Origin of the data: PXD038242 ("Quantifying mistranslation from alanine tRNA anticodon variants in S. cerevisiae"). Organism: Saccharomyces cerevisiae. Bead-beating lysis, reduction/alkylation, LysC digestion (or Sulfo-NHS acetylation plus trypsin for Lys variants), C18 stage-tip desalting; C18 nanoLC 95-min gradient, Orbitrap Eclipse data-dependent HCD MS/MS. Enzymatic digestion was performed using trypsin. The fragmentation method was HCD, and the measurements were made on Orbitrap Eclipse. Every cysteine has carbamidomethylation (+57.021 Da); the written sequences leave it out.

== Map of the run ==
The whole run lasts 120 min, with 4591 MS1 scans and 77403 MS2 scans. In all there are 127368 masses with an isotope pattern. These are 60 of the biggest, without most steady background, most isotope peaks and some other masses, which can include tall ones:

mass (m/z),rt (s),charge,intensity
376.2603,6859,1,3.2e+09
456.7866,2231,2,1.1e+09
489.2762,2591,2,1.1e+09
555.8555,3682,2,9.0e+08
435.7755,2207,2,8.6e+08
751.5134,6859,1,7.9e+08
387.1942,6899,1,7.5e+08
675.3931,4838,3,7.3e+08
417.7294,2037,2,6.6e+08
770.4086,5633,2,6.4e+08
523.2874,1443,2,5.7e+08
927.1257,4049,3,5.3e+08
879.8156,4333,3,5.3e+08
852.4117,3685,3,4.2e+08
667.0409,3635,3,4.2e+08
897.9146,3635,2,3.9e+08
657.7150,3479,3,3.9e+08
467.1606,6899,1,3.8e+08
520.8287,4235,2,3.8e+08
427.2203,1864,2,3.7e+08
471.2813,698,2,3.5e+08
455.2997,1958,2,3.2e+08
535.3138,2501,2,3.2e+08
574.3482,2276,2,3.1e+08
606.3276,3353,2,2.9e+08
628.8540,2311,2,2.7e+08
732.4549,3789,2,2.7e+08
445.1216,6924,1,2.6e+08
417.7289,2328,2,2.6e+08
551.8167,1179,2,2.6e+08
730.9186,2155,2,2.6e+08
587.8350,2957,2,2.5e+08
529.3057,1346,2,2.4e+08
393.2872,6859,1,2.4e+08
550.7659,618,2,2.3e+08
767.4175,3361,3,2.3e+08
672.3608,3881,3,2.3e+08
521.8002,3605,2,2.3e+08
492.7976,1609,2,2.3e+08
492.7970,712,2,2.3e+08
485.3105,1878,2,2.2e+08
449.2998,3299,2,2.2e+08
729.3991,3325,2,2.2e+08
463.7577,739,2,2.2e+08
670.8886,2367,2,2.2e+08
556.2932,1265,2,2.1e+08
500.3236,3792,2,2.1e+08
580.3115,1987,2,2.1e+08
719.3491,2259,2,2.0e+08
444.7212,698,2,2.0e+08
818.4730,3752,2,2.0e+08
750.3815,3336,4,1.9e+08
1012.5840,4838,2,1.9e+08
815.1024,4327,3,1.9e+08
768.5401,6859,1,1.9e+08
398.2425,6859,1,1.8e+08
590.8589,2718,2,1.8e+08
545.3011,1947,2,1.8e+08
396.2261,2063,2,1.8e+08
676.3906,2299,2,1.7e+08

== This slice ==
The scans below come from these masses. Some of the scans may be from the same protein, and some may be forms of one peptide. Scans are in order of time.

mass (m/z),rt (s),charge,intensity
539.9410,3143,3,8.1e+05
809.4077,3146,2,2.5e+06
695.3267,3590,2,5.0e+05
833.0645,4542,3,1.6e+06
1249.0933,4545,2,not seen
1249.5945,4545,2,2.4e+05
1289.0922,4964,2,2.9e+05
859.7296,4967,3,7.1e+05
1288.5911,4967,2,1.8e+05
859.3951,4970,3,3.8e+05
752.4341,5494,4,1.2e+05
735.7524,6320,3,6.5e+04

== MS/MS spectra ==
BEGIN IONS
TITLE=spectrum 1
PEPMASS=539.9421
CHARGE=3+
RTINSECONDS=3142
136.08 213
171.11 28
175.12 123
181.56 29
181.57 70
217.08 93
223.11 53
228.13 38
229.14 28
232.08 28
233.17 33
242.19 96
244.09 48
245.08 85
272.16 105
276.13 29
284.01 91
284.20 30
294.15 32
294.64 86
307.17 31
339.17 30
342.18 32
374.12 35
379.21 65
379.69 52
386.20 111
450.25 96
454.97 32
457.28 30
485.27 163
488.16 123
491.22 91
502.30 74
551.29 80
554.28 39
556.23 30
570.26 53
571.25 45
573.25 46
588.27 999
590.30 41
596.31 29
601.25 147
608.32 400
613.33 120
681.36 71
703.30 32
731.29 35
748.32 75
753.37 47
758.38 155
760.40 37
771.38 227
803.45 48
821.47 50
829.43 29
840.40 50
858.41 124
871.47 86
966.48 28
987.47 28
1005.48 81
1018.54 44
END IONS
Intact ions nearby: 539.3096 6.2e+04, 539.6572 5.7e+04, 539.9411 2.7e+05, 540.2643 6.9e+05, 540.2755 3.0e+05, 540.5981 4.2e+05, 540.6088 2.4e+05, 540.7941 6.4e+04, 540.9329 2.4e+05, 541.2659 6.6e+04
Assignment: TK(+42.01)NVQFSYGTAGFR - 0.80; (+42.01)-TKNVQFSYGTAGFR - 0.15
What each peak is (best match): y1 = 175.12 | y3 = 379.21 | y4 = 450.25 | y5 = 551.29 | y6 = 608.32 | y7 = 771.38 | y8 = 858.41 | y9 = 1005.48 | b2 = 272.16 | b3 = 386.20 | b4 = 485.27 | b5 = 613.33 | b5++ = 307.17 | b6 = 760.40 | y6-H2O = 590.30 | y7-H2O = 753.37 | y8-H2O = 840.40 | y9-H2O = 987.47 | b5-NH3 = 596.31 | b7-H2O = 829.43 | a4 = 457.28 | AGF internal = 276.13 | NVQ internal = 342.18 | imm. Y = 136.08

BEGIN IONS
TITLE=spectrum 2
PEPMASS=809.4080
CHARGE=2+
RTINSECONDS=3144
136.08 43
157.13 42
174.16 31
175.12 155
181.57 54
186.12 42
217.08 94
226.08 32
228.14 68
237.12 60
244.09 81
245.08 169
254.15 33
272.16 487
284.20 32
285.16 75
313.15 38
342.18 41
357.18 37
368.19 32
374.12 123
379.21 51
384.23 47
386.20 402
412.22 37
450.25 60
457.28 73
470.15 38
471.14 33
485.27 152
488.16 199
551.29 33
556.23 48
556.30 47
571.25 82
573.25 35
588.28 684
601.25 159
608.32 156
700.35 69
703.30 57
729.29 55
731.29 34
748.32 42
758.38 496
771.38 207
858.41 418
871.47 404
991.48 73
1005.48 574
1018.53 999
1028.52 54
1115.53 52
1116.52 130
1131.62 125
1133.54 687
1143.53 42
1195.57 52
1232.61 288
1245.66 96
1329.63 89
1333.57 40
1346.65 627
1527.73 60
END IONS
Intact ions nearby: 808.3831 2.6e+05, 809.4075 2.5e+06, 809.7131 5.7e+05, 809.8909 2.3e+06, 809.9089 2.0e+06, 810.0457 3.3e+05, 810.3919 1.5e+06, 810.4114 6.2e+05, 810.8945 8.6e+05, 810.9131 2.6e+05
Assignment: TK(+42.01)NVQFSYGTAGFR - 0.99
What each peak is: y1 = 175.12 | y3 = 379.21 | y4 = 450.25 | y5 = 551.29 | y6 = 608.32 | y7 = 771.38 | y8 = 858.41 | y9 = 1005.48 | y10 = 1133.54 | y11 = 1232.61 | y12 = 1346.65 | b2 = 272.16 | b3 = 386.20 | b4 = 485.27 | y10-H2O = 1115.53 | y10-NH3 = 1116.52 | y12-NH3 = 1329.63 | b2-H2O = 254.15 | b3-H2O = 368.19 | a4 = 457.28 | VQ internal = 228.14 | K(+42.01)N internal = 285.16 | NVQ internal = 342.18 | K(+42.01)NV internal = 384.23 | imm. Y = 136.08

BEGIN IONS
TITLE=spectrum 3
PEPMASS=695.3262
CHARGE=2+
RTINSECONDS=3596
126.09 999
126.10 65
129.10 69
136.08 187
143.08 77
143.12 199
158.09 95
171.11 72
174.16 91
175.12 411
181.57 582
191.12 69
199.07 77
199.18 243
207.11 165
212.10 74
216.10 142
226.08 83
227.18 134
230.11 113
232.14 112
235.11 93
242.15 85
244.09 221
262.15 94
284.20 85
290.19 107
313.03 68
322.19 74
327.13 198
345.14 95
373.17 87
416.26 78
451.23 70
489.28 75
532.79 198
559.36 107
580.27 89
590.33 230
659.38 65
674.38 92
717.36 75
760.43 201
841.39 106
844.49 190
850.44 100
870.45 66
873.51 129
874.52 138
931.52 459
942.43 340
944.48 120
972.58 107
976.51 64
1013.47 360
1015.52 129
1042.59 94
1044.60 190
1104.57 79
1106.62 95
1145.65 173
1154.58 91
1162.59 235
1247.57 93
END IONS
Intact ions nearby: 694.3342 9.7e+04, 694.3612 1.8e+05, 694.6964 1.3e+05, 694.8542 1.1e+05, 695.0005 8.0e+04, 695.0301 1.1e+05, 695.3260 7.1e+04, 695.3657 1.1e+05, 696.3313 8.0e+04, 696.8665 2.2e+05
Assignment: AASFATNFEEFR - 0.99
What each peak is: y1 = 175.12 | y2 = 322.19 | y3 = 451.23 | y4 = 580.27 | y6 = 841.39 | y7 = 942.43 | y8 = 1013.47 | y10 = 1247.57 | b2 = 143.08 | b3 = 230.11 | y1-NH3 = 158.09 | b3-H2O = 212.10

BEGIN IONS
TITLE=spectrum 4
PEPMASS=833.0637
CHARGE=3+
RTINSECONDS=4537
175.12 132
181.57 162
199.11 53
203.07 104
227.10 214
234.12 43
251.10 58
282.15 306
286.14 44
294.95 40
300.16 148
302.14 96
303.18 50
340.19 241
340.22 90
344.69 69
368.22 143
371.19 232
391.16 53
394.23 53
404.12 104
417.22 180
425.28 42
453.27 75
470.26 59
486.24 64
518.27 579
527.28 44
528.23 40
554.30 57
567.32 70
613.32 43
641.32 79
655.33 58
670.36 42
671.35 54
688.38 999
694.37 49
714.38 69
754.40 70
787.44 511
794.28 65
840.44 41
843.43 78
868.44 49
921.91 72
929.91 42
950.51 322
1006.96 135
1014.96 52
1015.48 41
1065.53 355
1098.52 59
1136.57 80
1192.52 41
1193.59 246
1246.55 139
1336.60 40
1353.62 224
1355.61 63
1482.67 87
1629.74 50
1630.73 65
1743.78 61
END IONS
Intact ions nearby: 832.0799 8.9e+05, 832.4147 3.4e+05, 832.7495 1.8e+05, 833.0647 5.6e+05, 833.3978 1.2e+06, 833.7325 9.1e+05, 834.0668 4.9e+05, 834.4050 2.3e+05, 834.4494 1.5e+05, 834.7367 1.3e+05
Assignment: SDVPELLNFECGADYVK(+42.01)TNQR - 0.99
What each peak is: y1 = 175.12 | y2 = 303.18 | y3 = 417.22 | y4 = 518.27 | y5 = 688.38 | y5++ = 344.69 | y6 = 787.44 | y6++ = 394.23 | y7 = 950.51 | y8 = 1065.53 | y9 = 1136.57 | y10 = 1193.59 | y11 = 1353.62 | y12 = 1482.67 | y13 = 1629.74 | y14 = 1743.78 | y18++ = 1098.52 | b2 = 203.07 | b3 = 302.14 | b5 = 528.23 | b6 = 641.32 | b7 = 754.40 | b8 = 868.44 | y5-H2O = 670.36 | y5-NH3 = 671.35 | y11-NH3 = 1336.60 | a6 = 613.32 | PE-CO internal = 199.11 | PE internal = 227.10 | PEL internal = 340.19 | NFE internal = 391.16 | CGAD internal = 404.12 | PELL internal = 453.27 | ELLN internal = 470.26 | PELLN internal = 567.32 | PELLNF internal = 714.38

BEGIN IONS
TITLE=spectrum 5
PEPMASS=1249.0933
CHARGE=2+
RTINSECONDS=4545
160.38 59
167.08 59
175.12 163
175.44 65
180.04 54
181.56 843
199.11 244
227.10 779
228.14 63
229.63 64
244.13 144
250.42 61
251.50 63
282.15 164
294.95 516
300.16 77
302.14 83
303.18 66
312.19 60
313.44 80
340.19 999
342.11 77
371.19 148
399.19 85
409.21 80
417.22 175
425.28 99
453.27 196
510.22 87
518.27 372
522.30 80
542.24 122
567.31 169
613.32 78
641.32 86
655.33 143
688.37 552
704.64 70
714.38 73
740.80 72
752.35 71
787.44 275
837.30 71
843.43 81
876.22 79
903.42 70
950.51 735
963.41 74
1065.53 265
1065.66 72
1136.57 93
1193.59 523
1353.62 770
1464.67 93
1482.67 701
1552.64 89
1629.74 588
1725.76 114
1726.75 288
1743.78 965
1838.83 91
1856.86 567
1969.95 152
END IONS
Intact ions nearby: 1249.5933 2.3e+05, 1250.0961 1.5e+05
The same neutral mass as scan 4, at another charge and at about the same time. Recurring here: scan 4's y7, y8, y9, y10, y11, y12, y13 and y14.
Assignment: SDVPELLNFECGADYVK(+42.01)TNQR - 0.99
What each peak is: y1 = 175.12 | y2 = 303.18 | y3 = 417.22 | y4 = 518.27 | y5 = 688.37 | y6 = 787.44 | y7 = 950.51 | y8 = 1065.53 | y9 = 1136.57 | y10 = 1193.59 | y11 = 1353.62 | y12 = 1482.67 | y13 = 1629.74 | y14 = 1743.78 | y15 = 1856.86 | y16 = 1969.95 | b3 = 302.14 | b4 = 399.19 | b6 = 641.32 | y12-H2O = 1464.67 | y14-H2O = 1725.76 | y14-NH3 = 1726.75 | b5-H2O = 510.22 | a4 = 371.19 | a6 = 613.32 | PE-CO internal = 199.11 | PE internal = 227.10 | LN internal = 228.14 | PEL internal = 340.19 | PELL internal = 453.27 | PELLN internal = 567.31 | PELLNF internal = 714.38

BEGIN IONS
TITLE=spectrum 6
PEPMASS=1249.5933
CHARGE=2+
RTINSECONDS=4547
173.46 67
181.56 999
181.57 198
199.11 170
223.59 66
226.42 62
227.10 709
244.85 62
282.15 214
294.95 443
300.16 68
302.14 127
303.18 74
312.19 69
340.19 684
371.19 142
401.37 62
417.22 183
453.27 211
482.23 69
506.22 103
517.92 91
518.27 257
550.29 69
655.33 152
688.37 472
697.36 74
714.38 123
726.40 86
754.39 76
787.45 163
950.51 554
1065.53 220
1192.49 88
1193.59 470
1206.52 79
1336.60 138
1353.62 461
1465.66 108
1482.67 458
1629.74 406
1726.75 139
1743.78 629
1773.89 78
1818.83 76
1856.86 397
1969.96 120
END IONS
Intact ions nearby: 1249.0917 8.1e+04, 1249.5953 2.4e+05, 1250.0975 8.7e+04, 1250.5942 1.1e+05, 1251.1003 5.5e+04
Assignment: SDVPELLNFECGADYVK(+42.01)TNQR at M+1 - 0.99
What each peak is: y2 = 303.18 | y3 = 417.22 | y4 = 518.27 | y5 = 688.37 | y6 = 787.45 | y7 = 950.51 | y8 = 1065.53 | y10 = 1193.59 | y11 = 1353.62 | y12 = 1482.67 | y13 = 1629.74 | y14 = 1743.78 | y15 = 1856.86 | y16 = 1969.96 | b3 = 302.14 | b7 = 754.39 | y11-NH3 = 1336.60 | y14-NH3 = 1726.75 | a7 = 726.40 | PE-CO internal = 199.11 | PE internal = 227.10 | PEL internal = 340.19 | PELL internal = 453.27 | PELLNF internal = 714.38

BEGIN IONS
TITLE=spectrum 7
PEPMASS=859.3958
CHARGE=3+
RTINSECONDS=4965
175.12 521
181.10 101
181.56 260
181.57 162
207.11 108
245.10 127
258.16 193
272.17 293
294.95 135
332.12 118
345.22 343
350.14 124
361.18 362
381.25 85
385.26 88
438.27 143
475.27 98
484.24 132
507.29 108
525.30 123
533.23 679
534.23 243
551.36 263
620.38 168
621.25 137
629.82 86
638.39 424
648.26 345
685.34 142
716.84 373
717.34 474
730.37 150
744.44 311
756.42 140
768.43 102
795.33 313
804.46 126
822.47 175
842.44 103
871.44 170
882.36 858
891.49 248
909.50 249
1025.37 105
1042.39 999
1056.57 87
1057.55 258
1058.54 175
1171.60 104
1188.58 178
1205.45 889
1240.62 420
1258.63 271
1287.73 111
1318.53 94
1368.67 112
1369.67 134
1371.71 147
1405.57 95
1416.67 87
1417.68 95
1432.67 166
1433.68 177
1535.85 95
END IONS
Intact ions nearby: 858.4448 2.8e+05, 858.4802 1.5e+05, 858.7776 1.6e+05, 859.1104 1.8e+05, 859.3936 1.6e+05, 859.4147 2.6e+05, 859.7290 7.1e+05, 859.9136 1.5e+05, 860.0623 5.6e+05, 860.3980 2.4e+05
Assignment: (+42.01)-LPKGLSPSSFDSLYCSFDGDADR - 0.98
What each peak is: y1 = 175.12 | y3 = 361.18 | y3++ = 181.10 | y5 = 533.23 | y6 = 648.26 | y7 = 795.33 | y8 = 882.36 | y9 = 1042.39 | y10 = 1205.45 | y11 = 1318.53 | y12 = 1405.57 | b3 = 381.25 | b4 = 438.27 | b5 = 551.36 | b6 = 638.39 | b8 = 822.47 | b9 = 909.50 | b10 = 1056.57 | b11 = 1171.60 | b12 = 1258.63 | b12++ = 629.82 | b13 = 1371.71 | y9-NH3 = 1025.37 | b6-H2O = 620.38 | b8-H2O = 804.46 | b9-H2O = 891.49 | b12-H2O = 1240.62 | SFD-H2O internal = 332.12 | SFD internal = 350.14 | PSSFDS internal = 621.25

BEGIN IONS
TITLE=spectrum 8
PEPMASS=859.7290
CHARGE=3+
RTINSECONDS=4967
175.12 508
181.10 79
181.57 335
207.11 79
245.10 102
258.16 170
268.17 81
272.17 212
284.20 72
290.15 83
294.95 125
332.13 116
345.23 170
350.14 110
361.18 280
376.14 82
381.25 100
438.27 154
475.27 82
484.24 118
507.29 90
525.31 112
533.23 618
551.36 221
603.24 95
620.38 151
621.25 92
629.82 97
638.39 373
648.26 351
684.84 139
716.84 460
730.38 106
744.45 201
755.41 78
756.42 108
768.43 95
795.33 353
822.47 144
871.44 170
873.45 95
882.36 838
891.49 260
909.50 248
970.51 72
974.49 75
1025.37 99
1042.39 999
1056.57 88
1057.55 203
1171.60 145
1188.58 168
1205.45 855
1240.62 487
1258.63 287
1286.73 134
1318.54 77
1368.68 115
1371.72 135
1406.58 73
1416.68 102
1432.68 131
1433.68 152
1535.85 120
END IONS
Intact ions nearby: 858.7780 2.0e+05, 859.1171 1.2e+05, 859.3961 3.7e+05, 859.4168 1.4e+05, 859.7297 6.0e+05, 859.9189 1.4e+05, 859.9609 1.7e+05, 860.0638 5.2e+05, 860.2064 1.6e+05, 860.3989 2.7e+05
Assignment: (+42.01)-LPKGLSPSSFDSLYCSFDGDADR at M+1 - 0.70; LPK(+42.01)GLSPSSFDSLYCSFDGDADR at M+1 - 0.25
What each peak is (best match): y1 = 175.12 | y2 = 290.15 | y3 = 361.18 | y3++ = 181.10 | y5 = 533.23 | y6 = 648.26 | y7 = 795.33 | y8 = 882.36 | y9 = 1042.39 | y10 = 1205.45 | y11 = 1318.54 | b3 = 381.25 | b4 = 438.27 | b5 = 551.36 | b6 = 638.39 | b8 = 822.47 | b9 = 909.50 | b10 = 1056.57 | b11 = 1171.60 | b12 = 1258.63 | b12++ = 629.82 | b13 = 1371.72 | y9-NH3 = 1025.37 | b6-H2O = 620.38 | b9-H2O = 891.49 | b12-H2O = 1240.62 | SFD-H2O internal = 332.13 | SFD internal = 350.14 | PSSFDS internal = 621.25

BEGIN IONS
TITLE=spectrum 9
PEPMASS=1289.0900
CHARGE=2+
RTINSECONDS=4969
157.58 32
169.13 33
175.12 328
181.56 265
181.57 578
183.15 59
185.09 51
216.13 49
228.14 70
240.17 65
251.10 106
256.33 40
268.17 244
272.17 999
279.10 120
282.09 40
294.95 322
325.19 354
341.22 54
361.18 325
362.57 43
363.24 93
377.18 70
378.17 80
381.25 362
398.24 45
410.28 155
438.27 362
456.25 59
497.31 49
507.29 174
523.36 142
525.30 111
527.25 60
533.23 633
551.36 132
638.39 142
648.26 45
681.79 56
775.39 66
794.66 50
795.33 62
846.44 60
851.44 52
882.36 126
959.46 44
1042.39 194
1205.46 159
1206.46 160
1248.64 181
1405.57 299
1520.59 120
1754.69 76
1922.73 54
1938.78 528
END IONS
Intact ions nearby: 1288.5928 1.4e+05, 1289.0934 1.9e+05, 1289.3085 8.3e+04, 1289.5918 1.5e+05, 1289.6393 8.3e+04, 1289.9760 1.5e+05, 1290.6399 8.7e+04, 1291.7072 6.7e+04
Assignment: LPK(+42.01)GLSPSSFDSLYCSFDGDADR at M+1 - 0.98
What each peak is: y1 = 175.12 | y3 = 361.18 | y5 = 533.23 | y6 = 648.26 | y7 = 795.33 | y8 = 882.36 | y9 = 1042.39 | y10 = 1205.46 | y12 = 1405.57 | y13 = 1520.59 | y15 = 1754.69 | y17 = 1938.78 | b3 = 381.25 | b4 = 438.27 | b5 = 551.36 | b6 = 638.39 | b3-H2O = 363.24 | a2 = 183.15 | a4 = 410.28 | a5 = 523.36 | SP internal = 185.09 | K(+42.01)G internal = 228.14 | PK(+42.01)-CO internal = 240.17 | PK(+42.01) internal = 268.17 | PK(+42.01)G internal = 325.19 | K(+42.01)GL internal = 341.22 | PK(+42.01)GLS internal = 525.30 | y10 M+1 = 1206.46

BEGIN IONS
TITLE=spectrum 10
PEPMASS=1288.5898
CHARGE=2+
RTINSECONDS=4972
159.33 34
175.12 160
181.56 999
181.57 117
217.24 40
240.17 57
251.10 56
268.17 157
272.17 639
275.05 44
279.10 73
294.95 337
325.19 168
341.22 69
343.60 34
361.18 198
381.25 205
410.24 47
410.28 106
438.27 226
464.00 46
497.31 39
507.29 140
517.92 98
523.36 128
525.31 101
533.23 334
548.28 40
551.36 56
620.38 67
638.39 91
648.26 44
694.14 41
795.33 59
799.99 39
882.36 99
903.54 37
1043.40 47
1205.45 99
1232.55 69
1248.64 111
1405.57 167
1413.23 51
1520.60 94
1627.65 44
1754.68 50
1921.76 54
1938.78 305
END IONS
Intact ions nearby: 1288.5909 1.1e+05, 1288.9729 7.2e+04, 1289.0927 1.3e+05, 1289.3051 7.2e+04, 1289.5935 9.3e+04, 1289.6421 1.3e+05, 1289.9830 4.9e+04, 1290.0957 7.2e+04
Same neutral mass as scan 7, in a different charge state and at about the same time. A modification may sit on another residue here, which would move the fragments between the two sites. Recurring here: scan 7's y1, y3, y5, y6, y7, y8, y10 and y12.
Assignment: LPK(+42.01)GLSPSSFDSLYCSFDGDADR - 0.95
What each peak is: y1 = 175.12 | y3 = 361.18 | y5 = 533.23 | y6 = 648.26 | y7 = 795.33 | y8 = 882.36 | y10 = 1205.45 | y12 = 1405.57 | y13 = 1520.60 | y17 = 1938.78 | b3 = 381.25 | b4 = 438.27 | b5 = 551.36 | b6 = 638.39 | y17-NH3 = 1921.76 | b6-H2O = 620.38 | a4 = 410.28 | a5 = 523.36 | PK(+42.01)G internal = 325.19 | K(+42.01)GL internal = 341.22 | PK(+42.01)GLS internal = 525.31

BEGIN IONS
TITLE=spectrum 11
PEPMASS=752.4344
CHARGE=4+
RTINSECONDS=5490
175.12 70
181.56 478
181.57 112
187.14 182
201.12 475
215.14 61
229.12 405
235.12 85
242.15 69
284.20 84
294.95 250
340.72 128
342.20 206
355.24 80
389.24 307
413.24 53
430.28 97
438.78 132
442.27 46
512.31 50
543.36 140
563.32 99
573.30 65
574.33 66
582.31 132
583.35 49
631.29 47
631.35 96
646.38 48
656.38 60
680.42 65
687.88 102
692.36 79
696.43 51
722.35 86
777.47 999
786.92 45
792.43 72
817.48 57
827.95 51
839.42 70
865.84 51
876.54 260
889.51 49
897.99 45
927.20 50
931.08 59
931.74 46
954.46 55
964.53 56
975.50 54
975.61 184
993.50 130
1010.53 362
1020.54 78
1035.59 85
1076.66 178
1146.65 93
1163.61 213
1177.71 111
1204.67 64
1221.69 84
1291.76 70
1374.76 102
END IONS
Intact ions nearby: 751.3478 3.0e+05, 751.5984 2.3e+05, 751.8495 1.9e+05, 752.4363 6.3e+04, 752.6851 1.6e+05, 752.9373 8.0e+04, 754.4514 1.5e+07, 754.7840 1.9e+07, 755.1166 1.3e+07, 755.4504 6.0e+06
Assignment: VELAK(+42.01)LIEHEK(+42.01)IDLNTTVVPHIVVGR - 0.90
What each peak is: y1 = 175.12 | y4 = 430.28 | y5 = 543.36 | y6 = 680.42 | y6++ = 340.72 | y7 = 777.47 | y7++ = 389.24 | y8 = 876.54 | y8++ = 438.78 | y9 = 975.61 | y10 = 1076.66 | y11 = 1177.71 | y12 = 1291.76 | y12++ = 646.38 | b2 = 229.12 | b3 = 342.20 | b4 = 413.24 | b5 = 583.35 | b6 = 696.43 | b10 = 1204.67 | b11 = 1374.76 | b11++ = 687.88 | a2 = 201.12 | PH internal = 235.12 | AK(+42.01) internal = 242.15 | K(+42.01)L internal = 284.20 | LAK(+42.01) internal = 355.24 | K(+42.01)IDL internal = 512.31

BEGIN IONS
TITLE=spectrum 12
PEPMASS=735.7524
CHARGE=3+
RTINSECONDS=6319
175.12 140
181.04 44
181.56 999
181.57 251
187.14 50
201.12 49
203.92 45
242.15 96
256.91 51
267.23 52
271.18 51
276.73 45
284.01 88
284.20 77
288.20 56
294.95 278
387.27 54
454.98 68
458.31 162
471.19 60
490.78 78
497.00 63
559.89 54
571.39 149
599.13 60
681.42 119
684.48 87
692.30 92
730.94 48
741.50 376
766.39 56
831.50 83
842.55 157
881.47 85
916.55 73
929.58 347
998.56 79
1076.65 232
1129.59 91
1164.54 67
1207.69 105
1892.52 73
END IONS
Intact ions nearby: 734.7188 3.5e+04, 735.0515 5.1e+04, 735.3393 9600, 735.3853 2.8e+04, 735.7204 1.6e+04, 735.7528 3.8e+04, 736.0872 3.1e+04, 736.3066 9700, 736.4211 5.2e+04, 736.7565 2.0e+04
Assignment: TLAK(+42.01)NLDTVMFSTGILAVLR - 0.98
What each peak is: y1 = 175.12 | y2 = 288.20 | y3 = 387.27 | y4 = 458.31 | y5 = 571.39 | y6 = 684.48 | y7 = 741.50 | y8 = 842.55 | y9 = 929.58 | y10 = 1076.65 | y11 = 1207.69 | b9 = 998.56 | b10 = 1129.59 | y2-NH3 = 271.18 | b8-H2O = 881.47 | b9-H2O++ = 490.78 | a2 = 187.14 | TV internal = 201.12 | AK(+42.01) internal = 242.15 | GIL internal = 284.20

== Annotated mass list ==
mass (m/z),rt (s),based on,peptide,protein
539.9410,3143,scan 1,TK(+42.01)NVQFSYGTAGFR (site uncertain),PCM1
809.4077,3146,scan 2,TK(+42.01)NVQFSYGTAGFR,PCM1
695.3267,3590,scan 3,AASFATNFEEFR,PCM1
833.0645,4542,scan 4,SDVPELLNFECGADYVK(+42.01)TNQR,PCM1
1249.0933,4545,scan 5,SDVPELLNFECGADYVK(+42.01)TNQR,PCM1
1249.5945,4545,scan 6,SDVPELLNFECGADYVK(+42.01)TNQR at M+1,PCM1
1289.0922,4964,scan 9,LPK(+42.01)GLSPSSFDSLYCSFDGDADR at M+1,PCM1
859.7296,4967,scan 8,(+42.01)-LPKGLSPSSFDSLYCSFDGDADR at M+1 (site uncertain),PCM1
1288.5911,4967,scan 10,LPK(+42.01)GLSPSSFDSLYCSFDGDADR,PCM1
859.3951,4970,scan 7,(+42.01)-LPKGLSPSSFDSLYCSFDGDADR,PCM1
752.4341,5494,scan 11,VELAK(+42.01)LIEHEK(+42.01)IDLNTTVVPHIVVGR,PCM1
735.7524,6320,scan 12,TLAK(+42.01)NLDTVMFSTGILAVLR,PCM1

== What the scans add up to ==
- Scans 1, 2, 3, 4, 5, 6, 7, 8, 9, 10, 11 and 12: 6 peptides of Phosphoacetylglucosamine mutase (PCM1, P38628). These scans cover residues 18-51, 100-137 and 260-303 of its 557 residues.